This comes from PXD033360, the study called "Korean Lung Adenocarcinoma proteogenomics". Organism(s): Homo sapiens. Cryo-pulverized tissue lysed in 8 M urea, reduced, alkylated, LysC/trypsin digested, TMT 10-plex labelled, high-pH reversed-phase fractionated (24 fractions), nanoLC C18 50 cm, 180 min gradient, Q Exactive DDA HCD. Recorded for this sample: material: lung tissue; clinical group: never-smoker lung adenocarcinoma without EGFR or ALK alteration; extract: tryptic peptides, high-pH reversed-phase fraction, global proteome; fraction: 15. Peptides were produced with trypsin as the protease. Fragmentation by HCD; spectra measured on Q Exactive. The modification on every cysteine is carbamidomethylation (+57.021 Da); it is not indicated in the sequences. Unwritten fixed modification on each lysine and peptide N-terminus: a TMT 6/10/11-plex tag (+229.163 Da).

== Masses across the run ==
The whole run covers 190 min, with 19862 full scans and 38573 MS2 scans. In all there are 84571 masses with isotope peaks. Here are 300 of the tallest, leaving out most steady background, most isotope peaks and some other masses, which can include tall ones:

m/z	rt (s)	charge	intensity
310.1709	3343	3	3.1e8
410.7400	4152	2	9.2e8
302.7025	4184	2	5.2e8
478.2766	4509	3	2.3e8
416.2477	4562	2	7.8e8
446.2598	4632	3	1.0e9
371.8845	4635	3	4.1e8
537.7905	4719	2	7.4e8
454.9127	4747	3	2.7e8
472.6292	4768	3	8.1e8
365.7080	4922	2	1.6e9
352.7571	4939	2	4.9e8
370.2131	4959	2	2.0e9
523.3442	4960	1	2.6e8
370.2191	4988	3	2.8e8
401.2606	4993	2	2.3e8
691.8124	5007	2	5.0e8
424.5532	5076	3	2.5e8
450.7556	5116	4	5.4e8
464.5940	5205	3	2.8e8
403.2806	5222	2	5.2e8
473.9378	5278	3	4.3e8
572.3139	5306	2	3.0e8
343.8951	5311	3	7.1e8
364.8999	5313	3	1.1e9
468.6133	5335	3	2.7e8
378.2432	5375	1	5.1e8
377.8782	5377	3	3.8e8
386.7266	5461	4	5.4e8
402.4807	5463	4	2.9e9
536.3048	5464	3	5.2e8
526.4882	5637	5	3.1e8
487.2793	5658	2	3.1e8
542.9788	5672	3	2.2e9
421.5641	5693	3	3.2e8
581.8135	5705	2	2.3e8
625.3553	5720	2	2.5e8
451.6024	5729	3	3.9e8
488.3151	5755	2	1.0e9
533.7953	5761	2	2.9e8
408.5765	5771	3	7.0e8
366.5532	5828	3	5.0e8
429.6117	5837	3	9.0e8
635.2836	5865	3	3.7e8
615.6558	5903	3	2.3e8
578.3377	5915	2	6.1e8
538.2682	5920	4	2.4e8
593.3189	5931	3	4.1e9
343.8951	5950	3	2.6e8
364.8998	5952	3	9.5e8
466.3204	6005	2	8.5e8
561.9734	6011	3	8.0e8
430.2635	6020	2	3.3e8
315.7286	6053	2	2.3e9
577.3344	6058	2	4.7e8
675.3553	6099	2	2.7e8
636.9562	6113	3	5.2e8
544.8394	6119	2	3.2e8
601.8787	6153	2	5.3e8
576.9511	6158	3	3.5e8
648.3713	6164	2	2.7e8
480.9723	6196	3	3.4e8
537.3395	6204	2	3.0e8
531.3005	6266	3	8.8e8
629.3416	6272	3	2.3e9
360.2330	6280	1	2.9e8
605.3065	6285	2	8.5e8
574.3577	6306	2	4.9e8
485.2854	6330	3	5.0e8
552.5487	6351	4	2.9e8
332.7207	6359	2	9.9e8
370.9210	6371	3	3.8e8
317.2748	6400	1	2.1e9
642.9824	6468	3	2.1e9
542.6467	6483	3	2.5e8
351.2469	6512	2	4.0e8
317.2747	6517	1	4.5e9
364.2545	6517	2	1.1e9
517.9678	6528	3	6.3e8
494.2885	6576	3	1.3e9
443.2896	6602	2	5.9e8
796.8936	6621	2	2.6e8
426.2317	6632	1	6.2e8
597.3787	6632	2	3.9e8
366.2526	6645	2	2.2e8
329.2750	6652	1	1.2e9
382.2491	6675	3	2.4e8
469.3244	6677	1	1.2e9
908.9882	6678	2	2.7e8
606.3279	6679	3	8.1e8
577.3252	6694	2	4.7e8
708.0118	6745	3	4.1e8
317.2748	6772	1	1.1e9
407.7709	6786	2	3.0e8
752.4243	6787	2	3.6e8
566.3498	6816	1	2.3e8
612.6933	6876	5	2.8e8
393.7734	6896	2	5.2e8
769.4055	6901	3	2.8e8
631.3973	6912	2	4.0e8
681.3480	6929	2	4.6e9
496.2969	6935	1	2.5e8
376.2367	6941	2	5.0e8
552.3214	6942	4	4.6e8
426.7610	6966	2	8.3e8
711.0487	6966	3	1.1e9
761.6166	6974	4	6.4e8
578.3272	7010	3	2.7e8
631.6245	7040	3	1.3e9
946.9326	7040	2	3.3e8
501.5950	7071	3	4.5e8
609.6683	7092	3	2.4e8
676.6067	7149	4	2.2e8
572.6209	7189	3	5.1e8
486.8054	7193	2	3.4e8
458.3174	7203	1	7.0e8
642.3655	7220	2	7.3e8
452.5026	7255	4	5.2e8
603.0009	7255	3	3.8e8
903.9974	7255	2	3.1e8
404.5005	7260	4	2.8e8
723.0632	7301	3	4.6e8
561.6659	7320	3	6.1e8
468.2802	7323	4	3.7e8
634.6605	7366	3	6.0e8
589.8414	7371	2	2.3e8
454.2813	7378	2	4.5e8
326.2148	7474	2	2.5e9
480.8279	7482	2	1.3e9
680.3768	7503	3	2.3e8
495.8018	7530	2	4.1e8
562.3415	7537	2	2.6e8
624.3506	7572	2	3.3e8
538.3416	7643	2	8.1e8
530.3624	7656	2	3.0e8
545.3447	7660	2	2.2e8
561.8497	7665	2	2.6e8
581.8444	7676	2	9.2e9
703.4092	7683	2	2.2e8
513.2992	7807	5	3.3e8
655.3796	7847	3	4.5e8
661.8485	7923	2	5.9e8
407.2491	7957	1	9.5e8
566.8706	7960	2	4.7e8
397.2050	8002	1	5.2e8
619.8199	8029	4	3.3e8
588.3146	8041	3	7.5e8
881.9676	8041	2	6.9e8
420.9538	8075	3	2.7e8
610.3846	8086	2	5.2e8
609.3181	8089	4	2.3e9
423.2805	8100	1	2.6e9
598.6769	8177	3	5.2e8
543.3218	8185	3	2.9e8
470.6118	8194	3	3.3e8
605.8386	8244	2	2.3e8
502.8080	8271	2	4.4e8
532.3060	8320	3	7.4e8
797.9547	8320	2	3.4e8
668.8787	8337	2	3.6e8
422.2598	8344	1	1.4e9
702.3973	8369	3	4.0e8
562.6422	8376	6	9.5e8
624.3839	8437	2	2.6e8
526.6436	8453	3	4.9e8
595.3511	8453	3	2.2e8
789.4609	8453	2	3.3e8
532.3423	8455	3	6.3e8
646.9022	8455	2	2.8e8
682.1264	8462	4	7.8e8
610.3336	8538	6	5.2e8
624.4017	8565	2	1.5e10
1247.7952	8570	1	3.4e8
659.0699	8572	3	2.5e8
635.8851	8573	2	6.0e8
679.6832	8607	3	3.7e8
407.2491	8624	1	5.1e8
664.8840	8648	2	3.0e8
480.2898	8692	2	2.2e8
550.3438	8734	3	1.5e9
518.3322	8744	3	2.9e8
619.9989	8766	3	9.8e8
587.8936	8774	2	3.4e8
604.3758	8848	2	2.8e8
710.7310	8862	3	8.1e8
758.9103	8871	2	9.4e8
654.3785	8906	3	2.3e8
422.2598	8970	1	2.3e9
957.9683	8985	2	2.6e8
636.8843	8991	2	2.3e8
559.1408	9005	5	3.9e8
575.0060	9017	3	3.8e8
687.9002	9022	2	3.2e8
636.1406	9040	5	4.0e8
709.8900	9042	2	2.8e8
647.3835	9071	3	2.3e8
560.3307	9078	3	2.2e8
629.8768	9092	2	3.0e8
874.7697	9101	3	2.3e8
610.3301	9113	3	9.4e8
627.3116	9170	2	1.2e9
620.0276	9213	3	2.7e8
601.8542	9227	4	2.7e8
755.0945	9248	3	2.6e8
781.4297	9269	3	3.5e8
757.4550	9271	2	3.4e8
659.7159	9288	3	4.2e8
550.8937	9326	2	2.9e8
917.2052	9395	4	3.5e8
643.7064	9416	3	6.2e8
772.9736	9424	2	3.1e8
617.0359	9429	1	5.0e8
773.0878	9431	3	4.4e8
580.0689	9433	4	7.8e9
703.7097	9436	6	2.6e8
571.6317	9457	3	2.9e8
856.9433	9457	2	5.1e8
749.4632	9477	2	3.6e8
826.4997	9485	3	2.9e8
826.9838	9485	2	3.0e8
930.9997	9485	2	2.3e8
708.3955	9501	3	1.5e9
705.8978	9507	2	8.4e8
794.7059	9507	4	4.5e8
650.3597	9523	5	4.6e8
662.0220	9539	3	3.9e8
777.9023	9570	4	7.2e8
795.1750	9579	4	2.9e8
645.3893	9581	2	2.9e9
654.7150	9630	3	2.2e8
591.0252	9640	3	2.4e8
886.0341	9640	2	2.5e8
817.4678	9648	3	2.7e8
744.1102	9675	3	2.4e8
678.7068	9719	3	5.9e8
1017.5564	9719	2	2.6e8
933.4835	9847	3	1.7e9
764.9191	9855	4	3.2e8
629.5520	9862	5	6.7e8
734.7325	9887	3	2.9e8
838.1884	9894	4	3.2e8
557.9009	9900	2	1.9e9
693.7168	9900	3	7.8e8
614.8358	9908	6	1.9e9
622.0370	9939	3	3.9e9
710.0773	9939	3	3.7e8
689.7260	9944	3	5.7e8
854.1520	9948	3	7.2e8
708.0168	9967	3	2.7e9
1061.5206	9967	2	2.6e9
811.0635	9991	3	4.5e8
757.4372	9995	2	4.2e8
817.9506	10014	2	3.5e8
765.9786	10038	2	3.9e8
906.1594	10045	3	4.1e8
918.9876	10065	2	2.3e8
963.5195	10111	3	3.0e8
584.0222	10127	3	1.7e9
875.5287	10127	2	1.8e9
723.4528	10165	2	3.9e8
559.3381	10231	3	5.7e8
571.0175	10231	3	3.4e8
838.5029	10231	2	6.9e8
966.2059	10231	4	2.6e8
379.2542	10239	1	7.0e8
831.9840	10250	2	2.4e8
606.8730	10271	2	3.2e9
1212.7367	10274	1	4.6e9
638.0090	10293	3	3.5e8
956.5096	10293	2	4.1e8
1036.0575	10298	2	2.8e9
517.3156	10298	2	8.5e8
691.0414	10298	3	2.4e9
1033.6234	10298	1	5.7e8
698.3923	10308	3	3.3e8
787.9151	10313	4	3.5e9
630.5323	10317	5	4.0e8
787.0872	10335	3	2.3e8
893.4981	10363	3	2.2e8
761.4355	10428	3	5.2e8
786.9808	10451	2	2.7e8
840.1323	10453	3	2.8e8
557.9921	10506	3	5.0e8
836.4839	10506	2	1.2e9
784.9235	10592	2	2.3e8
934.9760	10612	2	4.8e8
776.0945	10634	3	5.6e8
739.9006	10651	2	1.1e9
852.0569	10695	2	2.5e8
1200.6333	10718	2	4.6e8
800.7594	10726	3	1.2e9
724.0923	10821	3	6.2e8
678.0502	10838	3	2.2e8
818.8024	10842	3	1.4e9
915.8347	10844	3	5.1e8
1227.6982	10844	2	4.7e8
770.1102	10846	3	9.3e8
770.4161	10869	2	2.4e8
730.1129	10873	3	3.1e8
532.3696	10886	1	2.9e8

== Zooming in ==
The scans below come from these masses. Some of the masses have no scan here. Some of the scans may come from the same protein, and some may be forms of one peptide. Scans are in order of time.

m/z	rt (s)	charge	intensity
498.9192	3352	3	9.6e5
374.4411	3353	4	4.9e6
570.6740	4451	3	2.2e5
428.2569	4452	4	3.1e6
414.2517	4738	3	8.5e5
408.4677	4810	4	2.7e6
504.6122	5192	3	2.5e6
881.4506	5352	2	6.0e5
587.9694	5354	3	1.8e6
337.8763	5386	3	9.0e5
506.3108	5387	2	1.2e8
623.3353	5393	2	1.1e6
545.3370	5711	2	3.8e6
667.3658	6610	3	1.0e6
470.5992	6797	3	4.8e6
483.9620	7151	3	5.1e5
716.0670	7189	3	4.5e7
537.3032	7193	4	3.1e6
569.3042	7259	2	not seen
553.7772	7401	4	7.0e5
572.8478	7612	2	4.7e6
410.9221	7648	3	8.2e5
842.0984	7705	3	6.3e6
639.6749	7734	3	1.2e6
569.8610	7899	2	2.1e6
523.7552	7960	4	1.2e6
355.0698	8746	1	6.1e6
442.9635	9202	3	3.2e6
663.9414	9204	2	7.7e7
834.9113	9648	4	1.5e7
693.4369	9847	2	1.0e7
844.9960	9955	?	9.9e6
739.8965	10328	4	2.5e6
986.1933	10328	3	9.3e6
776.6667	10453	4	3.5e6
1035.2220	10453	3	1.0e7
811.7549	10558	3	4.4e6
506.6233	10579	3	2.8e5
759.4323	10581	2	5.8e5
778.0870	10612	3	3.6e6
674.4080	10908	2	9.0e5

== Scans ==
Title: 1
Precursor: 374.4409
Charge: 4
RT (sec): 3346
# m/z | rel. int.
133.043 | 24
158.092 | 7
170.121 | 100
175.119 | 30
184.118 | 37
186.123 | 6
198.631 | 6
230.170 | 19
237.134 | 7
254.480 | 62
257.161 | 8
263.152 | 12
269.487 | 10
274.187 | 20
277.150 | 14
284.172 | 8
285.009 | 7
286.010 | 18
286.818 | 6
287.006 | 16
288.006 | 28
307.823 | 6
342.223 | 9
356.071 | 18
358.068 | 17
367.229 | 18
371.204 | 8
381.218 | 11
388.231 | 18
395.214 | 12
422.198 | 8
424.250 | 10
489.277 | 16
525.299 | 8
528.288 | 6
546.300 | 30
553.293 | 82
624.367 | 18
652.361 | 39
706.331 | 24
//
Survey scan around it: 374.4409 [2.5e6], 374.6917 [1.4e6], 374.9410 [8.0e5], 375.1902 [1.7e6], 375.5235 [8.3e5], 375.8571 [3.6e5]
Peak labels: 175.119 y1+ | 274.187 y2+ | 388.231 y3+ | 489.277 y4+ | 546.300 y5+ | 706.331 y6+ | 422.198 y7++ | 367.229 b1+ | 184.118 b1++ | 424.250 b2+ | 553.293 b3+ | 277.150 b3++ | 652.361 b4+ | 395.214 b5++ | 158.092 y1-NH3+ | 257.161 y2-NH3+ | 371.204 y3-NH3+ | 528.288 y5-H2O+ | 525.299 a3+ | 624.367 a4+ | 237.134 int(VH) | 133.043 imm(C(cam)) | 230.170 intact tag
Best candidate: HGEVHCGTNVR [0.99]

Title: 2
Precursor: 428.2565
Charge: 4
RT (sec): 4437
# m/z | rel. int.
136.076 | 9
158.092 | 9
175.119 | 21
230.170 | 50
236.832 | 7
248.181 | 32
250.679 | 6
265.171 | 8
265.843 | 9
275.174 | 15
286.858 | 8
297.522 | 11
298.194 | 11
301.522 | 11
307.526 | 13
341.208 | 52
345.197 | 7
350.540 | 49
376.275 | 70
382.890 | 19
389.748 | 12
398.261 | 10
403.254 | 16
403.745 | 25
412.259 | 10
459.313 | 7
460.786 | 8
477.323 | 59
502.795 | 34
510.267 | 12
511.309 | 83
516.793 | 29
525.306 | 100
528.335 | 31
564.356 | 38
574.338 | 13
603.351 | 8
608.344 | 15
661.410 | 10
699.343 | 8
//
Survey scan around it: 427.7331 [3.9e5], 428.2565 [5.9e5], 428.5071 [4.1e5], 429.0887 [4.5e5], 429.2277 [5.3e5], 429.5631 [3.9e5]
Peak labels: 376.275 y1+ | 477.323 y2+ | 564.356 y3+ | 661.410 y4+ | 412.259 b5++ | 275.174 b5+++ | 460.786 b6++ | 307.526 b6+++ | 525.306 b7++ | 350.540 b7+++ | 382.890 b8+++ | 459.313 y2-H2O+ | 403.254 b5-H2O++ | 403.745 b5-NH3++ | 516.793 b7-NH3++ | 608.344 b9-H2O++ | 230.170 intact tag
Best candidate: RRPPSPEPSTK [0.98]

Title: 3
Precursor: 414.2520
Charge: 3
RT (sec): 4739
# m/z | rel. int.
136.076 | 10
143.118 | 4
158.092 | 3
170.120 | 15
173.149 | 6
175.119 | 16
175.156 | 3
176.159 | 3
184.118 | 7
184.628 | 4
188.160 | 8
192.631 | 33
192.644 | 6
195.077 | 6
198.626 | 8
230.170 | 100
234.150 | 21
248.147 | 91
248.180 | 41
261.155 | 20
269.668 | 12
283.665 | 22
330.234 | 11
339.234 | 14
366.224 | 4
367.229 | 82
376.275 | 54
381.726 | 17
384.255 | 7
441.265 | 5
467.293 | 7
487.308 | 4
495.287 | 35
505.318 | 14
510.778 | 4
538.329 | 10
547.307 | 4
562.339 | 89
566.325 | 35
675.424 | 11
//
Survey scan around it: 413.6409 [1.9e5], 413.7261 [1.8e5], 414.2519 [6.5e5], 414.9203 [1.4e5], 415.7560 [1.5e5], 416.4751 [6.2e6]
Peak labels: 376.275 y1+ | 505.318 y2+ | 562.339 y3+ | 675.424 y4+ | 367.229 b1+ | 184.118 b1++ | 495.287 b2+ | 248.147 b2++ | 566.325 b3+ | 283.665 b3++ | 487.308 y2-H2O+ | 339.234 a1+ | 467.293 a2+ | 538.329 a3+ | 230.170 intact tag
Best candidate: HQAIGEK [0.99]

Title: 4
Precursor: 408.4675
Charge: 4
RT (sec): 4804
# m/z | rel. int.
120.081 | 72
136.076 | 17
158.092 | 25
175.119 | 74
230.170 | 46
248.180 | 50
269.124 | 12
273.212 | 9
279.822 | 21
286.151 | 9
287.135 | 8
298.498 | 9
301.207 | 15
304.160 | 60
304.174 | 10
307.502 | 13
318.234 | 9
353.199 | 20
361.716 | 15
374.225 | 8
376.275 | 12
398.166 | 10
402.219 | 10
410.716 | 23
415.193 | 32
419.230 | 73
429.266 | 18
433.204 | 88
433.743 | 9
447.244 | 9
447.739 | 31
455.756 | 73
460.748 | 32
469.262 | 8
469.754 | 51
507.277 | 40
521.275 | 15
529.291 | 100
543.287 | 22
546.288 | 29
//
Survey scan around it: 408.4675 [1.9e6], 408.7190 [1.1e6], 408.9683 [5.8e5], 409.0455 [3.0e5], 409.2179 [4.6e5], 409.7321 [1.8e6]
Peak labels: 175.119 y1+ | 304.160 y2+ | 433.204 y3+ | 546.288 y4+ | 301.207 b1+ | 429.266 b2+ | 361.716 b4++ | 419.230 b5++ | 279.822 b5+++ | 469.754 b6++ | 543.287 b7++ | 158.092 y1-NH3+ | 286.151 y2-H2O+ | 287.135 y2-NH3+ | 415.193 y3-H2O+ | 353.199 b4-NH3++ | 410.716 b5-NH3++ | 460.748 b6-H2O++ | 273.212 a1+ | 120.081 imm(F) | 230.170 intact tag
Best candidate: AQHRDTFIEER [0.99]

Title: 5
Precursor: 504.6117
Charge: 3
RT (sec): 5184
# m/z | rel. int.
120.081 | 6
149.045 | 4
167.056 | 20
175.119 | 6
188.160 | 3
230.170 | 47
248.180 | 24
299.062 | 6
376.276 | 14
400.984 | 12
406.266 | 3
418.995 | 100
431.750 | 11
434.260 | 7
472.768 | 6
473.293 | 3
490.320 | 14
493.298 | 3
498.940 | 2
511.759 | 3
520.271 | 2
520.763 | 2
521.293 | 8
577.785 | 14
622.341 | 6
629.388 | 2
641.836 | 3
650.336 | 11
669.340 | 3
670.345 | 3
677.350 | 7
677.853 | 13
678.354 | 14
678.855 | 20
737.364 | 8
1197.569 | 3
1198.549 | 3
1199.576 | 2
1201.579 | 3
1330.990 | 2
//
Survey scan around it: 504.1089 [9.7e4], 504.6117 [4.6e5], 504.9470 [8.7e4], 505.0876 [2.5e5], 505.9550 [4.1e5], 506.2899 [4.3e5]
Peak labels: 376.276 y1+ | 490.320 y2+ | 431.750 y5++ | 434.260 b2+ | 521.293 b3+ | 650.336 b4+ | 737.364 b5+ | 511.759 b7++ | 473.293 y2-NH3+ | 629.388 y3-NH3+ | 406.266 a2+ | 493.298 a3+ | 622.341 a4+ | 498.940 prec-NH3+++ | 120.081 imm(F) | 230.170 intact tag
Best candidate: GFSESERNK [0.99]

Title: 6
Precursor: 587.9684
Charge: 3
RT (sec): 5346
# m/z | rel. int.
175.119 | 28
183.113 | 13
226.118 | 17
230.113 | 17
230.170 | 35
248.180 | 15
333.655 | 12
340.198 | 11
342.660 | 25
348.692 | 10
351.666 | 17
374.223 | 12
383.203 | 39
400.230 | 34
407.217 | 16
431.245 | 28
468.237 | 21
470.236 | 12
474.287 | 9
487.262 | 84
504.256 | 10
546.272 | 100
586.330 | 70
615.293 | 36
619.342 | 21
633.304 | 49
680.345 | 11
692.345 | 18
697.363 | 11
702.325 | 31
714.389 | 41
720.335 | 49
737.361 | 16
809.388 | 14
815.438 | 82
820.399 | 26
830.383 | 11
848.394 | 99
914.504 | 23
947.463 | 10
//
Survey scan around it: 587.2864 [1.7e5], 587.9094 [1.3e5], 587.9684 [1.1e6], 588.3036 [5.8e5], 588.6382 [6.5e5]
Peak labels: 175.119 y1+ | 400.230 y3+ | 487.262 y4+ | 586.330 y5+ | 714.389 y6+ | 815.438 y7+ | 914.504 y8+ | 374.223 b2+ | 431.245 b3+ | 546.272 b4+ | 633.304 b5+ | 720.335 b6+ | 848.394 b7+ | 947.463 b8+ | 383.203 y3-NH3+ | 470.236 y4-NH3+ | 697.363 y6-NH3+ | 348.692 y6-H2O++ | 615.293 b5-H2O+ | 702.325 b6-H2O+ | 830.383 b7-H2O+ | 692.345 a6+ | 820.399 a7+ | 226.118 int(PQ) | 230.113 int(TQ) | 230.170 intact tag
Best candidate: GSGDSSQVTQVSPQR [0.99]

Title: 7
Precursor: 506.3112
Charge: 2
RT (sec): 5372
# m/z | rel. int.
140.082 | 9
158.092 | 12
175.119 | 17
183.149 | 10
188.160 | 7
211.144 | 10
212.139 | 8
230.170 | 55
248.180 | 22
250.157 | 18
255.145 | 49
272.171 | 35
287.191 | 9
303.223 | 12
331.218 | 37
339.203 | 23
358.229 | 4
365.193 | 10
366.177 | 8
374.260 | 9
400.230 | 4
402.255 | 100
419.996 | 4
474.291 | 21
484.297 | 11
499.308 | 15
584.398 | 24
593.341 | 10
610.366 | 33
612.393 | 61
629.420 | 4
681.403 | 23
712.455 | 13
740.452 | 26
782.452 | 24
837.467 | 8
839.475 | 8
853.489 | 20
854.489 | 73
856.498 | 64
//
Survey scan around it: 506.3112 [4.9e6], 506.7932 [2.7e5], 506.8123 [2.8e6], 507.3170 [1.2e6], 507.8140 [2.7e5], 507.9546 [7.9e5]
Peak labels: 175.119 y1+ | 272.171 y2+ | 400.230 y3+ | 610.366 y5+ | 681.403 y6+ | 331.218 b1+ | 402.255 b2+ | 499.308 b3+ | 612.393 b4+ | 740.452 b5+ | 158.092 y1-NH3+ | 255.145 y2-NH3+ | 593.341 y5-NH3+ | 303.223 a1+ | 374.260 a2+ | 584.398 a4+ | 712.455 a5+ | 183.149 int(PI-CO) | 211.144 int(PI) | 339.203 int(PIQ) | 230.170 intact tag
Best candidate: TAPIQPR [0.99]

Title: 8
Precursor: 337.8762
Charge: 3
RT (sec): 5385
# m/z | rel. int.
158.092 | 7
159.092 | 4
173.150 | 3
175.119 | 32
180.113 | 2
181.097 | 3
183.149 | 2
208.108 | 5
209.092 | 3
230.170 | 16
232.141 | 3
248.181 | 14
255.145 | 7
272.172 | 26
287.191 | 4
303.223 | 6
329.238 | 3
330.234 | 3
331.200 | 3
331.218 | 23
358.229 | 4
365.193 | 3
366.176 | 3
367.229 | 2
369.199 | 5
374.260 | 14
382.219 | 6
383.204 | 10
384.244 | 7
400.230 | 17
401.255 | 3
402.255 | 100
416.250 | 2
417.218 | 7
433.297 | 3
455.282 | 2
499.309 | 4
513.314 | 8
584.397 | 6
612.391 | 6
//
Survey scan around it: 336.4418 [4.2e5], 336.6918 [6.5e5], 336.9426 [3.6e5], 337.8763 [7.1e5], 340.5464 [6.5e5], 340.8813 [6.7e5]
Same neutral mass as scan 7, at another charge and at about the same time. Shared peaks include that scan's b1+, b2+, b3+, b4+, y1+, y2+ and y3+.
Peak labels: 175.119 y1+ | 272.172 y2+ | 400.230 y3+ | 513.314 y4+ | 331.218 b1+ | 402.255 b2+ | 499.309 b3+ | 612.391 b4+ | 158.092 y1-NH3+ | 255.145 y2-NH3+ | 382.219 y3-H2O+ | 383.204 y3-NH3+ | 384.244 b2-H2O+ | 303.223 a1+ | 374.260 a2+ | 584.397 a4+ | 230.170 intact tag
Best candidate: TAPIQPR [0.99]

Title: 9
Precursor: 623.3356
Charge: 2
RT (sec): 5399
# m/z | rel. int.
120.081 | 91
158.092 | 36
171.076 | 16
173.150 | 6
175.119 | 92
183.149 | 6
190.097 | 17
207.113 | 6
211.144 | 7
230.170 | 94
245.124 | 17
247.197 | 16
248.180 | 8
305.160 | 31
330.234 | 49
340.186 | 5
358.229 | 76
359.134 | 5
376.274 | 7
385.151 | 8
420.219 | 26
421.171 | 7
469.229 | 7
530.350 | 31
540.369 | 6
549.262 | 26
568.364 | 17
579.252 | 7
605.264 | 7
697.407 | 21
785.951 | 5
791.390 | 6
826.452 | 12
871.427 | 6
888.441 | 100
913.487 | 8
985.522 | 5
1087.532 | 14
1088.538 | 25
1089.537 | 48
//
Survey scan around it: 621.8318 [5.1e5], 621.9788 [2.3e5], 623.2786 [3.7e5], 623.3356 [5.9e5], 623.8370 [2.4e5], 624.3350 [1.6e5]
Peak labels: 175.119 y1+ | 420.219 y4+ | 549.262 y5+ | 791.390 y7+ | 888.441 y8+ | 358.229 b1+ | 568.364 b3+ | 697.407 b4+ | 826.452 b5+ | 913.487 b6+ | 158.092 y1-NH3+ | 245.124 y2-NH3+ | 330.234 a1+ | 540.369 a3+ | 183.149 int(PL-CO) | 211.144 int(PL) | 340.186 int(PLE) | 469.229 int(PLEE) | 230.170 intact tag
Best candidate: QPLEESASR [0.99]

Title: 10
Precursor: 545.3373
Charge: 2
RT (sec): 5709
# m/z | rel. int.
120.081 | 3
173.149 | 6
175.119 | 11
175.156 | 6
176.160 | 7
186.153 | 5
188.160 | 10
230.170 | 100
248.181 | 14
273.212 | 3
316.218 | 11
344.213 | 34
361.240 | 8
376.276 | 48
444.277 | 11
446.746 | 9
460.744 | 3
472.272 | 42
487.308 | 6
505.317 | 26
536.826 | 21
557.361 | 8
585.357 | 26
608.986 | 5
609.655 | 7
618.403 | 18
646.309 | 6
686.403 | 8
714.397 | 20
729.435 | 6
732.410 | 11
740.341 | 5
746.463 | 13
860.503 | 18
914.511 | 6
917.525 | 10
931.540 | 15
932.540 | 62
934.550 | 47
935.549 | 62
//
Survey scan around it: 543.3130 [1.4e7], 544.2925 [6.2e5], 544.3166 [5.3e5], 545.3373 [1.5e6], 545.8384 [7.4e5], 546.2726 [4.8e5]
Peak labels: 376.276 y1+ | 505.317 y2+ | 618.403 y3+ | 746.463 y5+ | 344.213 b2+ | 472.272 b4+ | 585.357 b5+ | 714.397 b6+ | 487.308 y2-H2O+ | 729.435 y5-NH3+ | 316.218 a2+ | 444.277 a4+ | 557.361 a5+ | 686.403 a6+ | 536.826 prec-NH3++ | 230.170 intact tag
Best candidate: GGGALEK [0.45]

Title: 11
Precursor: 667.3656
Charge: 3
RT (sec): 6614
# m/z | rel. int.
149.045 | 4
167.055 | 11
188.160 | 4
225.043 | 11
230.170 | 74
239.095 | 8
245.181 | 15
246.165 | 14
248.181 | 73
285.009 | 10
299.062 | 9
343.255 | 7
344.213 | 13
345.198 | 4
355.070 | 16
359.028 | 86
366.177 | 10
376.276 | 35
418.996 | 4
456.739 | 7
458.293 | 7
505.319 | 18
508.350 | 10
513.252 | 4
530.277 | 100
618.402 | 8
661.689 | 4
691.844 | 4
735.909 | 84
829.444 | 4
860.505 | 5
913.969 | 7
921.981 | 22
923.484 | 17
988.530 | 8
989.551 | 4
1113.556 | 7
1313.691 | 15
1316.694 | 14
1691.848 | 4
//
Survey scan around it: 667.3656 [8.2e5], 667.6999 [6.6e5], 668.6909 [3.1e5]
Peak labels: 376.276 y1+ | 505.319 y2+ | 618.402 y3+ | 860.505 y5+ | 989.551 y6+ | 735.909 y10++ | 344.213 b1+ | 530.277 b3+ | 456.739 b6++ | 691.844 b10++ | 513.252 b3-NH3+ | 661.689 prec-NH3+++ | 230.170 intact tag
Best candidate: NADPERVENQIEK [0.99]

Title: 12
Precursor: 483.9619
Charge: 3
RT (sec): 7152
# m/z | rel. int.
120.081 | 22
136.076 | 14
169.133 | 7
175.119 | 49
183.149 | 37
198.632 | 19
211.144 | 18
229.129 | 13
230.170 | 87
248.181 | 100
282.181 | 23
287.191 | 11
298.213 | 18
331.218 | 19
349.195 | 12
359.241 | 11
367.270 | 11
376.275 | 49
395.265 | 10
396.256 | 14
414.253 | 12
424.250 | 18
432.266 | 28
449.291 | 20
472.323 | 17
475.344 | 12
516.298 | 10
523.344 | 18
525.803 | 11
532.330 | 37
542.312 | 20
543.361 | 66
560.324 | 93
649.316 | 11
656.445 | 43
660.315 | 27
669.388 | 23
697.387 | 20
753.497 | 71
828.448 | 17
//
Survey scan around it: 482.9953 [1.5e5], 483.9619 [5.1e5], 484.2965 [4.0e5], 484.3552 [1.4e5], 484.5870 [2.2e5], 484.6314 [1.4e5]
Peak labels: 175.119 y1+ | 359.241 y3+ | 472.323 y4+ | 543.361 y5+ | 656.445 y6+ | 753.497 y7+ | 331.218 b1+ | 432.266 b2+ | 560.324 b3+ | 697.387 b4+ | 349.195 b4++ | 229.129 y2-NH3+ | 414.253 b2-H2O+ | 542.312 b3-H2O+ | 532.330 a3+ | 669.388 a4+ | 183.149 int(PL-CO) | 211.144 int(PL) | 282.181 int(PLA) | 298.213 int(LAL) | 395.265 int(PLAL) | 230.170 intact tag
Best candidate: TTQHPLALLAR [0.99]

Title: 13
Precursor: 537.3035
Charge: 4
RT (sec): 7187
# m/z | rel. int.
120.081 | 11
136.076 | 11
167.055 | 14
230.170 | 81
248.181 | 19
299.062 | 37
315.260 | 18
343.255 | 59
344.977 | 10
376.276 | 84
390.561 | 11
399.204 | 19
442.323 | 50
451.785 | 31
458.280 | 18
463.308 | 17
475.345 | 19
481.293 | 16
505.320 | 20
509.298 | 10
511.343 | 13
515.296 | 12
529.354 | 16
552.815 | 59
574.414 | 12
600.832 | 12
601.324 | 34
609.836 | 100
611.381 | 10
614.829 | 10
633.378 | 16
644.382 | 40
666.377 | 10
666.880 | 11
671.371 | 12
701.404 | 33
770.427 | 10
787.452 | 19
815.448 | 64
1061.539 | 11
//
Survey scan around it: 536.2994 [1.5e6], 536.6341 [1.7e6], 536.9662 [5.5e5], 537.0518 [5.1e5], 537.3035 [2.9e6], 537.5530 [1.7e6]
Peak labels: 376.276 y1+ | 505.320 y2+ | 633.378 y3+ | 451.785 y5++ | 509.298 y6++ | 552.815 y7++ | 609.836 y8++ | 666.377 y9++ | 343.255 b1+ | 442.323 b2+ | 529.354 b3+ | 644.382 b4+ | 701.404 b5+ | 815.448 b6+ | 600.832 y8-H2O++ | 601.324 y8-NH3++ | 511.343 b3-H2O+ | 315.260 a1+ | 787.452 a6+ | 230.170 intact tag | 666.880 y9++ M+1
Best candidate: LVSDGNINSDRIQEK [0.99]

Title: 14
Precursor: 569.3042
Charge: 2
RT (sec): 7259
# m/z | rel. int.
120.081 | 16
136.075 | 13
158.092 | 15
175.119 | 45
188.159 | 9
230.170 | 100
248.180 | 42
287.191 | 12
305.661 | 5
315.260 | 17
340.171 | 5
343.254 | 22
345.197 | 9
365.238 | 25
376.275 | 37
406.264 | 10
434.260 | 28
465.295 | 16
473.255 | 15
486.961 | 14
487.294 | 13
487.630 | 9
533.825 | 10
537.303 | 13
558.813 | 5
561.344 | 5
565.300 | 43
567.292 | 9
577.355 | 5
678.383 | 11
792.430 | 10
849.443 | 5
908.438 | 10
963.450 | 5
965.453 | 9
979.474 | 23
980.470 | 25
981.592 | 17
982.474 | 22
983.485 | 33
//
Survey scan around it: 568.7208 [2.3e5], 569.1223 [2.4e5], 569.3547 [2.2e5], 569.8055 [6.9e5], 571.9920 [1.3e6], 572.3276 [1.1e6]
Peak labels: 175.119 y1+ | 287.191 b1+ | 434.260 b2+ | 565.300 b3+ | 678.383 b4+ | 792.430 b5+ | 849.443 b6+ | 158.092 y1-NH3+ | 406.264 a2+ | 537.303 a3+ | 120.081 imm(F) | 230.170 intact tag
Best candidate: GFMINGNR [0.99]

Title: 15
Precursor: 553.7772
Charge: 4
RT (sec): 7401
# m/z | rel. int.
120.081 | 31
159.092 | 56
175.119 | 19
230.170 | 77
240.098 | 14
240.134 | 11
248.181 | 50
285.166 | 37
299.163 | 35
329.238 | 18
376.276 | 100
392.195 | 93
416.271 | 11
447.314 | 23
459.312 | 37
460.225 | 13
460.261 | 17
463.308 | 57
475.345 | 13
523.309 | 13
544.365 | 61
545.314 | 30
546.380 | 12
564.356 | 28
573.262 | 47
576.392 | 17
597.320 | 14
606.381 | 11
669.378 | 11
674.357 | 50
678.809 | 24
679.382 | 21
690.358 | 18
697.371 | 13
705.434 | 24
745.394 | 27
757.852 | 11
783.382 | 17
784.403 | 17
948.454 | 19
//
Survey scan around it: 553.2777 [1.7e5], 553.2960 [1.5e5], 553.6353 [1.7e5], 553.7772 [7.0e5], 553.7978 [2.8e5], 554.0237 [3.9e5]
Peak labels: 376.276 y1+ | 463.308 y2+ | 564.356 y3+ | 679.382 y4+ | 329.238 b1+ | 416.271 b2+ | 545.314 b3+ | 674.357 b4+ | 745.394 b5+ | 159.092 imm(W) | 230.170 intact tag
Best candidate: VSEEAESQ[+0.9840]QQWDTSK via the M+1 peak [0.30]; else VSEEAESQQ[+0.9840]QWDTSK via the M+1 peak [0.30]; else VSEEAESQQQ[+0.9840]WDTSK via the M+1 peak [0.30]

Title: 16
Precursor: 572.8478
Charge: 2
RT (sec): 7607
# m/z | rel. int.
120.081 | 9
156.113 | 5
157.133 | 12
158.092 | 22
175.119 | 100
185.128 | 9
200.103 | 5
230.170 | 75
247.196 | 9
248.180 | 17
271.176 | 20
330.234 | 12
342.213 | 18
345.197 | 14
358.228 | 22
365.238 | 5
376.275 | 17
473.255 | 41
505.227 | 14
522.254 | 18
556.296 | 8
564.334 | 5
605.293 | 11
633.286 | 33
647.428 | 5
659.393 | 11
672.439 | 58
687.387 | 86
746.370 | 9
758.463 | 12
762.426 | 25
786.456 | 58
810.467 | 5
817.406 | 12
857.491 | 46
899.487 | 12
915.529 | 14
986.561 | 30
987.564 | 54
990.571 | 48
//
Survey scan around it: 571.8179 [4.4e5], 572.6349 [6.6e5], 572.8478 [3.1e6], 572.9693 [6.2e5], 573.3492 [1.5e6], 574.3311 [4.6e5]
Peak labels: 175.119 y1+ | 672.439 y6+ | 358.228 b1+ | 473.255 b2+ | 687.387 b4+ | 786.456 b5+ | 857.491 b6+ | 158.092 y1-NH3+ | 271.176 y2-NH3+ | 342.213 y3-NH3+ | 556.296 b3-H2O+ | 330.234 a1+ | 659.393 a4+ | 758.463 a5+ | 564.334 prec-NH3++ | 157.133 int(AL-CO) | 185.128 int(AL) | 230.170 intact tag
Best candidate: QDTLVALR [0.98]

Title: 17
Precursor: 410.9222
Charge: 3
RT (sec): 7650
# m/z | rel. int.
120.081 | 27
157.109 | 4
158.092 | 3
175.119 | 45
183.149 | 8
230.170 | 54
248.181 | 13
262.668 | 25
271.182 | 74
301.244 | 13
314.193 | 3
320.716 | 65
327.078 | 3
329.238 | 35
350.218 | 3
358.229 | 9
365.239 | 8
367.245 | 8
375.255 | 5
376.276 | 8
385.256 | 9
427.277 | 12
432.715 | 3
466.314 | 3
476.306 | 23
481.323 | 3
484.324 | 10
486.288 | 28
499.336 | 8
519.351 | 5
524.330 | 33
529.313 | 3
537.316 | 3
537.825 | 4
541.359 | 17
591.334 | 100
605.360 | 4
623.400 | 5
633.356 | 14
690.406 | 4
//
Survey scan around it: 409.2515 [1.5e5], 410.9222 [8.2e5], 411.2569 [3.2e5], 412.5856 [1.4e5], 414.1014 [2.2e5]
Peak labels: 175.119 y1+ | 541.359 y4+ | 271.182 y4++ | 320.716 y5++ | 329.238 b1+ | 476.306 b2+ | 591.334 b3+ | 690.406 b4+ | 157.109 y1-H2O+ | 158.092 y1-NH3+ | 314.193 y2-NH3+ | 427.277 y3-NH3+ | 524.330 y4-NH3+ | 262.668 y4-NH3++ | 623.400 y5-NH3+ | 301.244 a1+ | 367.245 int(PIR) | 466.314 int(VPIR) | 120.081 imm(F) | 230.170 intact tag
Best candidate: VFDVPIRR [0.98]

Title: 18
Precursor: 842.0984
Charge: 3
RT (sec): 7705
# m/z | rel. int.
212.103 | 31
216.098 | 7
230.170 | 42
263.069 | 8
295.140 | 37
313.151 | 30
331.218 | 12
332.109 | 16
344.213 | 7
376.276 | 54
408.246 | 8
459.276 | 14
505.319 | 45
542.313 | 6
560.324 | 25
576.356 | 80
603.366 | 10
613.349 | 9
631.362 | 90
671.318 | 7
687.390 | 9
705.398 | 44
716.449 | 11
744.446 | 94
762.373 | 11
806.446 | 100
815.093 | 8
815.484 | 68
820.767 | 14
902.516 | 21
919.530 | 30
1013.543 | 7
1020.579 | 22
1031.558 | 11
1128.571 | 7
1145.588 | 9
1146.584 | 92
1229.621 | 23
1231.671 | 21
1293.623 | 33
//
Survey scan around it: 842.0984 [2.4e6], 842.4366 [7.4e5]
Peak labels: 376.276 y1+ | 505.319 y2+ | 576.356 y3+ | 705.398 y4+ | 806.446 y5+ | 919.530 y6+ | 1020.579 y7+ | 1231.671 y9+ | 331.218 b1+ | 459.276 b2+ | 560.324 b3+ | 631.362 b4+ | 744.446 b5+ | 815.484 b6+ | 902.516 b7+ | 1031.558 b8+ | 1146.584 b9+ | 1293.623 b10+ | 687.390 y4-H2O+ | 542.313 b3-H2O+ | 613.349 b4-H2O+ | 1013.543 b8-H2O+ | 1128.571 b9-H2O+ | 1229.621 b10-CH4SO+ | 603.366 a4+ | 716.449 a5+ | 820.767 prec-CH4SO+++ | 212.103 int(PN) | 216.098 int(NT) | 263.069 int(DM[+15.9949]) | 295.140 int(PNT-H2O) | 313.151 int(PNT) | 332.109 int(SED) | 230.170 intact tag
Best candidate: TQTAIASEDM[+15.9949]PNTLTEAEK [0.99]

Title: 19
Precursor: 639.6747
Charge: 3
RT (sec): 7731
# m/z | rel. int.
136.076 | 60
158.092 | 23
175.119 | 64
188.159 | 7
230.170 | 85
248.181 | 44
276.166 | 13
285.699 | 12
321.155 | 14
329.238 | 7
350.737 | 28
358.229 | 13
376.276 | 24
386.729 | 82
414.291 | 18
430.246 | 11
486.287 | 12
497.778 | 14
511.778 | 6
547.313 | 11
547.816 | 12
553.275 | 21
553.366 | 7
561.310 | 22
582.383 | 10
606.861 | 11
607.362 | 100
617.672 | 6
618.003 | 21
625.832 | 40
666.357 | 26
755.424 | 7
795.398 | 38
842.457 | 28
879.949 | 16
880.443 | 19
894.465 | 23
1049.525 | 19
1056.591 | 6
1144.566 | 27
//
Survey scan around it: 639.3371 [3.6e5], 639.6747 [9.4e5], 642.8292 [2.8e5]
Peak labels: 175.119 y1+ | 553.275 y4+ | 666.357 y5+ | 795.398 y6+ | 894.465 y7+ | 1144.566 y9+ | 414.291 b2+ | 285.699 b3++ | 386.729 b5++ | 430.246 b6++ | 511.778 b7++ | 561.310 b8++ | 625.832 b9++ | 158.092 y1-NH3+ | 321.155 y2-NH3+ | 553.366 b3-NH3+ | 755.424 b5-NH3+ | 842.457 b6-NH3+ | 136.076 imm(Y) | 230.170 intact tag
Best candidate: ALRSDSYVELSQYR via the M+1 peak [0.99]

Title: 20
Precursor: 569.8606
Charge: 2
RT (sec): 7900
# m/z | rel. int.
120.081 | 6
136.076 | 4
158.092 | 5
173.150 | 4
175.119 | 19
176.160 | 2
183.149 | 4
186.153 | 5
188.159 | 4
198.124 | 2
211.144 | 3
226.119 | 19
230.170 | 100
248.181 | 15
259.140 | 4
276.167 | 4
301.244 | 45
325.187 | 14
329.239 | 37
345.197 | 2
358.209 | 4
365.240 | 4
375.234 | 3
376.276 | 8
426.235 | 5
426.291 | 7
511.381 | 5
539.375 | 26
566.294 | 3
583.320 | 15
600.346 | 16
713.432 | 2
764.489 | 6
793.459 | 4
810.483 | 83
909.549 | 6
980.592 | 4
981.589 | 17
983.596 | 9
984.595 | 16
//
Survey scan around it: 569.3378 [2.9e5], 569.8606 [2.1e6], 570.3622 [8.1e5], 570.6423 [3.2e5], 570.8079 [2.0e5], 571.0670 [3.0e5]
Peak labels: 175.119 y1+ | 276.167 y2+ | 375.234 y3+ | 600.346 y5+ | 713.432 y6+ | 810.483 y7+ | 329.239 b1+ | 426.291 b2+ | 539.375 b3+ | 764.489 b5+ | 158.092 y1-NH3+ | 259.140 y2-NH3+ | 358.209 y3-NH3+ | 583.320 y5-NH3+ | 793.459 y7-NH3+ | 301.244 a1+ | 511.381 a3+ | 183.149 int(PI-CO) | 198.124 int(PQ-CO) | 211.144 int(PI) | 226.119 int(PQ) | 325.187 int(PQV) | 426.235 int(PQVT) | 230.170 intact tag
Best candidate: VPIPQVTR [0.99]

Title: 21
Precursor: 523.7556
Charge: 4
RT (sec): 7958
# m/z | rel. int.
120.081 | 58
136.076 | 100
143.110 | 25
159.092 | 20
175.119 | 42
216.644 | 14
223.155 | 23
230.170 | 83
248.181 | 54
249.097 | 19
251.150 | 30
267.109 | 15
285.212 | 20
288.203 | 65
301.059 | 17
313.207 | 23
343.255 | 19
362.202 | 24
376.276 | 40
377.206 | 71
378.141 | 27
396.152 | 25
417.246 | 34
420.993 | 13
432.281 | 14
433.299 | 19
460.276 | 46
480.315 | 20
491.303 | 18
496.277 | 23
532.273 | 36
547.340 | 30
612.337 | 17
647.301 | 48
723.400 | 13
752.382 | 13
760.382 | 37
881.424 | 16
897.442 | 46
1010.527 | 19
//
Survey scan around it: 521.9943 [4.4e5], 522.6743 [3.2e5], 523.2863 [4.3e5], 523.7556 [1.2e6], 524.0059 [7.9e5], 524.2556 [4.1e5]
Peak labels: 175.119 y1+ | 288.203 y2+ | 417.246 y3+ | 532.273 y4+ | 647.301 y5+ | 760.382 y6+ | 897.442 y7+ | 1010.527 y8+ | 377.206 b1+ | 460.276 b2-CH4SO+ | 752.382 b4-CH4SO+ | 881.424 b5-CH4SO+ | 496.277 a2+ | 223.155 int(HL-CO) | 249.097 int(EH-H2O) | 251.150 int(HL) | 267.109 int(EH) | 378.141 int(EEH-H2O) | 396.152 int(EEH) | 120.081 imm(F) | 136.076 imm(Y) | 230.170 intact tag
Best candidate: M[+15.9949]FYEEHLHLDDEIR [0.99]

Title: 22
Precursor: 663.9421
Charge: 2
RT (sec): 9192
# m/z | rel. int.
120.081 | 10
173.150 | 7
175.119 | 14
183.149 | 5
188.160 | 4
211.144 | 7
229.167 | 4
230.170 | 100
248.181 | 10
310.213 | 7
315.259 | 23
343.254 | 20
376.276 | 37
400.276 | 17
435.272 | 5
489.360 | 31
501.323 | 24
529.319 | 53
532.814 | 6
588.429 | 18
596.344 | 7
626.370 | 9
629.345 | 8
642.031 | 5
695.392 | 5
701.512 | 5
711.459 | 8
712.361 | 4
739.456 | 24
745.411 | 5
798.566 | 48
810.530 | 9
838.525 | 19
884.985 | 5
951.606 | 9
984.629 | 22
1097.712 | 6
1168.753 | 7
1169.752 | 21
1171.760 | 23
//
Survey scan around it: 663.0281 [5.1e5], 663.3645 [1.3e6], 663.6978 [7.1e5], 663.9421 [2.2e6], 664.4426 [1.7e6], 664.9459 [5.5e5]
Peak labels: 376.276 y1+ | 489.360 y2+ | 588.429 y3+ | 701.512 y4+ | 798.566 y5+ | 984.629 y7+ | 343.254 b1+ | 400.276 b2+ | 529.319 b3+ | 626.370 b4+ | 739.456 b5+ | 838.525 b6+ | 951.606 b7+ | 315.259 a1+ | 501.323 a3+ | 711.459 a5+ | 810.530 a6+ | 183.149 int(PL-CO) | 211.144 int(PL) | 310.213 int(PLV) | 230.170 intact tag
Best candidate: IGEPLVLK [0.99]

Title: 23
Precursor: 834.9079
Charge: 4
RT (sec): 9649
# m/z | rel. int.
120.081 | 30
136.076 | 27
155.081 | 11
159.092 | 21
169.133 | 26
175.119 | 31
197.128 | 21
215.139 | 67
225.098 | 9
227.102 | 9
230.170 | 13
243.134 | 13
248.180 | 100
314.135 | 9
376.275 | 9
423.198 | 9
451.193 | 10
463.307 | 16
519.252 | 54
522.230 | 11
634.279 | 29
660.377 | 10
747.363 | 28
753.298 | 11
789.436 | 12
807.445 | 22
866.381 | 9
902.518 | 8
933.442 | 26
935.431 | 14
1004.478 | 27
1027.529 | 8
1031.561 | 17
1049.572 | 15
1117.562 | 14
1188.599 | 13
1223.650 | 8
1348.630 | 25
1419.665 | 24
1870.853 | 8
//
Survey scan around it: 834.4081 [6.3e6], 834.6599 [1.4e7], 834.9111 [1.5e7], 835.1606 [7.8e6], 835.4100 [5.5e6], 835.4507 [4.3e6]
Peak labels: 175.119 y1+ | 519.252 y4+ | 634.279 y5+ | 747.363 y6+ | 933.442 y7+ | 1004.478 y8+ | 1117.562 y9+ | 1188.599 y10+ | 1348.630 y11+ | 1419.665 y12+ | 935.431 y16++ | 807.445 b5+ | 1049.572 b7+ | 789.436 b5-H2O+ | 902.518 b6-H2O+ | 1031.561 b7-H2O+ | 155.081 int(GP) | 169.133 int(PV-CO) | 197.128 int(PV) | 215.139 int(LE-CO) | 225.098 int(SH) | 227.102 int(PE) | 243.134 int(LE) | 314.135 int(PES) | 451.193 int(PESH) | 522.230 int(PESHA) | 120.081 imm(F) | 136.076 imm(Y) | 159.092 imm(W) | 230.170 intact tag
Best candidate: EIFTSLEYGPVPESHACALAWLDTQDR via the M+2 peak [0.90]

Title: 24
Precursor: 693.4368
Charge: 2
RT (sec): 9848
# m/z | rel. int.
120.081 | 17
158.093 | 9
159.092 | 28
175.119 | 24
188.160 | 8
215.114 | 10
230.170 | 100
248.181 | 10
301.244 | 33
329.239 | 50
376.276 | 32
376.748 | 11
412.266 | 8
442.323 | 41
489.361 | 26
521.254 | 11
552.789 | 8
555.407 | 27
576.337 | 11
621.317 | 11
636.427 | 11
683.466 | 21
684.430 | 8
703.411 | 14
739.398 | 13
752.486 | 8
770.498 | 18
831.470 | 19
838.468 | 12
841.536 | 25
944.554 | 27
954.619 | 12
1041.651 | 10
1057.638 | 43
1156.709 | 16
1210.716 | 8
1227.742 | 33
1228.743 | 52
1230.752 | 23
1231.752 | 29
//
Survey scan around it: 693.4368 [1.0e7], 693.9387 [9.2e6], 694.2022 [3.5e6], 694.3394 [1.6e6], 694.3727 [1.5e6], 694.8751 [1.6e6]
Peak labels: 175.119 y1+ | 703.411 y7+ | 831.470 y8+ | 944.554 y9+ | 1057.638 y10+ | 329.239 b1+ | 442.323 b2+ | 555.407 b3+ | 683.466 b4+ | 770.498 b5+ | 841.536 b6+ | 954.619 b7+ | 1041.651 b8+ | 158.093 y1-NH3+ | 215.114 y2-NH3+ | 752.486 b5-H2O+ | 301.244 a1+ | 684.430 prec-H2O++ | 230.170 intact tag
Best candidate: VLLQSALSLGR [0.99]

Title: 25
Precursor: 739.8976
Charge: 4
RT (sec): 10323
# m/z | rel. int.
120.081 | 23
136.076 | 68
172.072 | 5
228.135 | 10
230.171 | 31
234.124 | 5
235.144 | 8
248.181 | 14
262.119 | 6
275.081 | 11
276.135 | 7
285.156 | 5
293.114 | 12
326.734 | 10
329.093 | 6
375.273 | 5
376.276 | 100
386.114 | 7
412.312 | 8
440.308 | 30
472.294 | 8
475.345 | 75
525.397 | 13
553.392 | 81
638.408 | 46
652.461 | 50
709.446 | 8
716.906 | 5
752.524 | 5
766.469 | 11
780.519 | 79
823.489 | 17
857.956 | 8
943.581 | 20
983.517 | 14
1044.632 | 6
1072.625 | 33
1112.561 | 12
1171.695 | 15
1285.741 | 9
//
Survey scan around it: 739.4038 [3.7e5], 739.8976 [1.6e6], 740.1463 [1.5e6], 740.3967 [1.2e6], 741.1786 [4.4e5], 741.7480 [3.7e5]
Peak labels: 376.276 y1+ | 475.345 y2+ | 638.408 y3+ | 709.446 y4+ | 766.469 y5+ | 823.489 y6+ | 983.517 y7+ | 1112.561 y8+ | 440.308 b2+ | 553.392 b3+ | 652.461 b4+ | 780.519 b5+ | 943.581 b6+ | 1072.625 b7+ | 1171.695 b8+ | 1285.741 b9+ | 412.312 a2+ | 525.397 a3+ | 752.524 a5+ | 1044.632 a7+ | 172.072 int(NG) | 228.135 int(VQ) | 234.124 int(NF-CO) | 262.119 int(NF) | 275.081 int(CGG) | 276.135 int(FQ) | 285.156 int(NGI) | 293.114 int(YE) | 120.081 imm(F) | 136.076 imm(Y) | 230.171 intact tag
Best candidate: PLIVQYEVNFQNGIECGGAYVK [0.99]

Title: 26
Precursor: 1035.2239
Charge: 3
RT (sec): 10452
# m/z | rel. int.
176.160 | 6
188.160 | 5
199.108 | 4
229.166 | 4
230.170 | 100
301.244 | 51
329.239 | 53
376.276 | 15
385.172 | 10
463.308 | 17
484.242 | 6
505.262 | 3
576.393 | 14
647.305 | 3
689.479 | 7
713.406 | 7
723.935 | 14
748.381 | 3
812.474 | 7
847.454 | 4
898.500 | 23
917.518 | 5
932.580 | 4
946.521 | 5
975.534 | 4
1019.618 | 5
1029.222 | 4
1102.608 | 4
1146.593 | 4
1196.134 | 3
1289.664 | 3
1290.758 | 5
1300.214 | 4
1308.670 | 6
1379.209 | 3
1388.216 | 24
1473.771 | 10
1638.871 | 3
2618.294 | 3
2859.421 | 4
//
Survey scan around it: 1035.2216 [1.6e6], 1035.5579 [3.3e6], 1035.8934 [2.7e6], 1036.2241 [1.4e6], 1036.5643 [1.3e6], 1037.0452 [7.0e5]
Peak labels: 376.276 y1+ | 463.308 y2+ | 576.393 y3+ | 689.479 y4+ | 932.580 y6+ | 1019.618 y7+ | 1290.758 y10+ | 723.935 y11++ | 898.500 y14++ | 1146.593 y18++ | 1196.134 y19++ | 1388.216 y23++ | 329.239 b1+ | 713.406 b5+ | 812.474 b6+ | 975.534 b7+ | 1308.670 b10+ | 1379.209 y23-H2O++ | 301.244 a1+ | 1029.222 prec-H2O+++ | 199.108 int(PT) | 385.172 int(PTGE) | 484.242 int(PTGEV) | 647.305 int(PTGEVY) | 230.170 intact tag
Best candidate: VPTGEVYFADSFDRGTLSGWILSK [0.99]

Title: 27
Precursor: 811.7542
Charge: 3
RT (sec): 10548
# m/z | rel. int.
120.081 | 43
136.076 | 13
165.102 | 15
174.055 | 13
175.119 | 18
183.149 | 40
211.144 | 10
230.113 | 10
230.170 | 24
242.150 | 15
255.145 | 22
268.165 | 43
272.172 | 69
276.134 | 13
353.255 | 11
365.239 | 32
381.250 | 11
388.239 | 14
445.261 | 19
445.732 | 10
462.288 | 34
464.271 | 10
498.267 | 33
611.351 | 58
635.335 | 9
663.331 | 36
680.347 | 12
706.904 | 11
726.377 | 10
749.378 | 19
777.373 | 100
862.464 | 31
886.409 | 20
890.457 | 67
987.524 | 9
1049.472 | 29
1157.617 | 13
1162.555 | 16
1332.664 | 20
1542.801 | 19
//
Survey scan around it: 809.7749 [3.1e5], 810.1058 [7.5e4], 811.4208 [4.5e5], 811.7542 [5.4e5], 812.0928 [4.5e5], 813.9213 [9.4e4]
Peak labels: nothing assigned
Best candidate: none found

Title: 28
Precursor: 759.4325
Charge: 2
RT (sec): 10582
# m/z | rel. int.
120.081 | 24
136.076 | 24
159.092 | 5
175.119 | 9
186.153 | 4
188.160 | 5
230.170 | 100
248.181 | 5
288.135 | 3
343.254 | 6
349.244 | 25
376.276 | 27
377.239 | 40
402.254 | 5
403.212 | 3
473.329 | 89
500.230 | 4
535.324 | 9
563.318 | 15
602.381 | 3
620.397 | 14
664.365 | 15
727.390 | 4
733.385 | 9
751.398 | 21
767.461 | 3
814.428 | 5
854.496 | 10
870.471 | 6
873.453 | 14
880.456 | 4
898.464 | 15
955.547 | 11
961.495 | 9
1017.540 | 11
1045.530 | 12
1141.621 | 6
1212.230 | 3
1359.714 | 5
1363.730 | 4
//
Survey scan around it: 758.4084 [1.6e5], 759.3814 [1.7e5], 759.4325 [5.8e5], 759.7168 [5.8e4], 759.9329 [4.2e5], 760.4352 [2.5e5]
Peak labels: 376.276 y1+ | 473.329 y2+ | 620.397 y3+ | 767.461 y4+ | 854.496 y5+ | 955.547 y6+ | 1141.621 y7+ | 377.239 b1+ | 563.318 b2+ | 664.365 b3+ | 751.398 b4+ | 898.464 b5+ | 1045.530 b6+ | 733.385 b4-H2O+ | 880.456 b5-H2O+ | 349.244 a1+ | 535.324 a2+ | 870.471 a5+ | 1017.540 a6+ | 288.135 int(WT) | 120.081 imm(F) | 159.092 imm(W) | 230.170 intact tag
Best candidate: FWTSFFPK [0.99]

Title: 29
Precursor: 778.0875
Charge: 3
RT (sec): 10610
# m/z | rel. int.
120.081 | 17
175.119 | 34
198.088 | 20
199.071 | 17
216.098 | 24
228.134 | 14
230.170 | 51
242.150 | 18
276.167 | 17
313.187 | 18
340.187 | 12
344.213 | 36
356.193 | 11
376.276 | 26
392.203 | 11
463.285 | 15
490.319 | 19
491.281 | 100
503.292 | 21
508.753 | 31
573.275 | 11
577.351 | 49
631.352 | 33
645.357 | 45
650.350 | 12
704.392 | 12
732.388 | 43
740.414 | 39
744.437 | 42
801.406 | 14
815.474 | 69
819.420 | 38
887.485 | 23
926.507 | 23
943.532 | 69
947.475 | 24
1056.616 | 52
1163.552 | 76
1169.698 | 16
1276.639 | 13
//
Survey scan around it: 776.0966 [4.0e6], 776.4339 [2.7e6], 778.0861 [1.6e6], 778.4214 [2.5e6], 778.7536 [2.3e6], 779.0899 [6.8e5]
Peak labels: 175.119 y1+ | 276.167 y2+ | 503.292 y4+ | 631.352 y5+ | 744.437 y6+ | 815.474 y7+ | 943.532 y8+ | 1056.616 y9+ | 1169.698 y10+ | 344.213 b1+ | 491.281 b2+ | 645.357 b4+ | 732.388 b5+ | 819.420 b6+ | 947.475 b7+ | 1163.552 b9+ | 1276.639 b10+ | 926.507 y8-NH3+ | 801.406 b6-H2O+ | 463.285 a2+ | 704.392 a5+ | 198.088 int(SQ-H2O) | 216.098 int(SQ) | 228.134 int(NL) | 242.150 int(IQ) | 313.187 int(IQA) | 356.193 int(IQN) | 120.081 imm(F) | 230.170 intact tag
Best candidate: NFPGSSQSEIIQAIQNLTR [0.99]

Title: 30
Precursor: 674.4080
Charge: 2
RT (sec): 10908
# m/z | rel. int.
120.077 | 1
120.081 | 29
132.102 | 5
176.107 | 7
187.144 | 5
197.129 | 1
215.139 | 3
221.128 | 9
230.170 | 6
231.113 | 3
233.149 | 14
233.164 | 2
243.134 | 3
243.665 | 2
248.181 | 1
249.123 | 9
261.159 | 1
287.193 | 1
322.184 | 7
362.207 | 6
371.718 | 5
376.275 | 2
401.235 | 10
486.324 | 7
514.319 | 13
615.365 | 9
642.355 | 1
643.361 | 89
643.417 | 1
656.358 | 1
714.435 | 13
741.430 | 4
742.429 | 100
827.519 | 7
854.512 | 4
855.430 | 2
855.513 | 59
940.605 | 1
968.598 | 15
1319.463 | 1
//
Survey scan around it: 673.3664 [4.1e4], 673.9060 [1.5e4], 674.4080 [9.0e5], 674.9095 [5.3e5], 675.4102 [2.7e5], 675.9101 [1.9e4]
Peak labels: 132.102 y1+ | 233.149 y2+ | 287.193 b1+ | 401.235 b2+ | 514.319 b3+ | 643.361 b4+ | 742.429 b5+ | 855.513 b6+ | 968.598 b7+ | 215.139 y2-H2O+ | 362.207 y3-H2O+ | 486.324 a3+ | 615.365 a4+ | 714.435 a5+ | 827.519 a6+ | 940.605 a7+ | 221.128 int(FT-CO) | 231.113 int(FT-H2O) | 233.164 int(LF-CO) | 243.134 int(LE) | 249.123 int(FT) | 261.159 int(LF) | 120.081 imm(F) | 230.170 intact tag
Best candidate: GNLEVLLFTI [0.99]

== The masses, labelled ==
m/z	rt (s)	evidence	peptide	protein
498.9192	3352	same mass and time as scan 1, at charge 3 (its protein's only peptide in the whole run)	HGEVHCGTNVR	PADI4 (rests on one peptide)
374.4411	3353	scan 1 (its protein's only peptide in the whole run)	HGEVHCGTNVR	PADI4 (rests on one peptide)
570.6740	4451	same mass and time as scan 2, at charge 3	RRPPSPEPSTK	SPTBN1
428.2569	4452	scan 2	RRPPSPEPSTK	SPTBN1
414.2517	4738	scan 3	HQAIGEK	TAOK2 (or a close relative)
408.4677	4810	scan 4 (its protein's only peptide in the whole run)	AQHRDTFIEER	CTTNBP2NL (rests on one peptide)
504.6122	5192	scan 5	GFSESERNK	BZW1
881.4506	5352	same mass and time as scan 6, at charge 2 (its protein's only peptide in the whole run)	GSGDSSQVTQVSPQR	ITGB3 (rests on one peptide)
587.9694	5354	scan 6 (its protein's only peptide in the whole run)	GSGDSSQVTQVSPQR	ITGB3 (rests on one peptide)
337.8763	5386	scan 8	TAPIQPR	AGER
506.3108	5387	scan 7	TAPIQPR	AGER
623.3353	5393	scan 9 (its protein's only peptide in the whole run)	QPLEESASR	MRM3 (rests on one peptide)
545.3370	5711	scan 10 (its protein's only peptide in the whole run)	GGGALEK (only a guess)	ADGRA2, if the peptide is right (rests on one peptide)
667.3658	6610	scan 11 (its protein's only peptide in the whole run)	NADPERVENQIEK	GUF1 (rests on one peptide)
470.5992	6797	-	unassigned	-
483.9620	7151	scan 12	TTQHPLALLAR	TAOK2
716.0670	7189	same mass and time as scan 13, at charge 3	LVSDGNINSDRIQEK	SPTBN1
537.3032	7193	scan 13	LVSDGNINSDRIQEK	SPTBN1
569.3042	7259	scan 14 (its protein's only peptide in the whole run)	GFMINGNR	NDUFAF3 (rests on one peptide)
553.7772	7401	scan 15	VSEEAESQ[+0.9840]QQWDTSK via the M+1 peak (uncertain)	SPTBN1
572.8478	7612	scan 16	QDTLVALR	RUFY1
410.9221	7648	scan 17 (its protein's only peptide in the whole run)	VFDVPIRR	FBXO3 (rests on one peptide)
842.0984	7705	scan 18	TQTAIASEDM[+15.9949]PNTLTEAEK	SPTBN1
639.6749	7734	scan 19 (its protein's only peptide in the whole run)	ALRSDSYVELSQYR via the M+1 peak	NCBP2 (rests on one peptide)
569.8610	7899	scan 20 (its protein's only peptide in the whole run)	VPIPQVTR	MRRF (rests on one peptide)
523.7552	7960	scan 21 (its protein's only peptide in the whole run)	M[+15.9949]FYEEHLHLDDEIR	ADI1 (rests on one peptide)
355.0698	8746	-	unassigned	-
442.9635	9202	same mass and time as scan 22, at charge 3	IGEPLVLK	AGER
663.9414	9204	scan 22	IGEPLVLK	AGER
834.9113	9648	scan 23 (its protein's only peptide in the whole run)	EIFTSLEYGPVPESHACALAWLDTQDR via the M+2 peak	ALDH16A1 (rests on one peptide)
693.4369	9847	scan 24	VLLQSALSLGR	RUFY1
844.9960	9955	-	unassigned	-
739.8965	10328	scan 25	PLIVQYEVNFQNGIECGGAYVK	CANX
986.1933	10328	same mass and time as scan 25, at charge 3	PLIVQYEVNFQNGIECGGAYVK	CANX
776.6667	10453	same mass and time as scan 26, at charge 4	VPTGEVYFADSFDRGTLSGWILSK	CANX
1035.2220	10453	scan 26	VPTGEVYFADSFDRGTLSGWILSK	CANX
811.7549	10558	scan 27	unassigned	-
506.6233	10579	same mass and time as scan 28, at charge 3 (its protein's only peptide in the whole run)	FWTSFFPK	BCHE (rests on one peptide)
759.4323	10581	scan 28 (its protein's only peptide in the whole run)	FWTSFFPK	BCHE (rests on one peptide)
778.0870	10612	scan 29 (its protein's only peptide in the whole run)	NFPGSSQSEIIQAIQNLTR	ARHGEF28 (rests on one peptide)
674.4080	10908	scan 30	GNLEVLLFTI	SPTBN1 (or a close relative)

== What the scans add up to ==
- Scans 2, 13, 15, 18 and 30: 5 peptides of Spectrin beta chain, non-erythrocytic 1 (SPTBN1, Q01082). These scans cover residues 360-369, 1081-1099, 1235-1249 and 2098-2123 of its 2364 residues. 1 of the peptides could also come from a close relative.
- Scans 3 and 12: 2 peptides of Serine/threonine-protein kinase TAO2 (TAOK2, Q9UL54). These scans cover residues 546-552 and 1139-1149 of its 1235 residues. 1 of the peptides could also come from a close relative.
- Scans 7, 8 and 22: 2 peptides of Advanced glycosylation end product-specific receptor (AGER, Q15109). These scans cover residues 30-37 and 222-228 of its 404 residues.
- Scans 16 and 24: 2 peptides of RUN and FYVE domain-containing protein 1 (RUFY1, Q96T51). These scans cover residues 126-136 and 446-453 of its 708 residues.
- Scans 25 and 26: 2 peptides of Calnexin (CANX, P27824). These scans cover residues 64-87 and 145-166 of its 592 residues.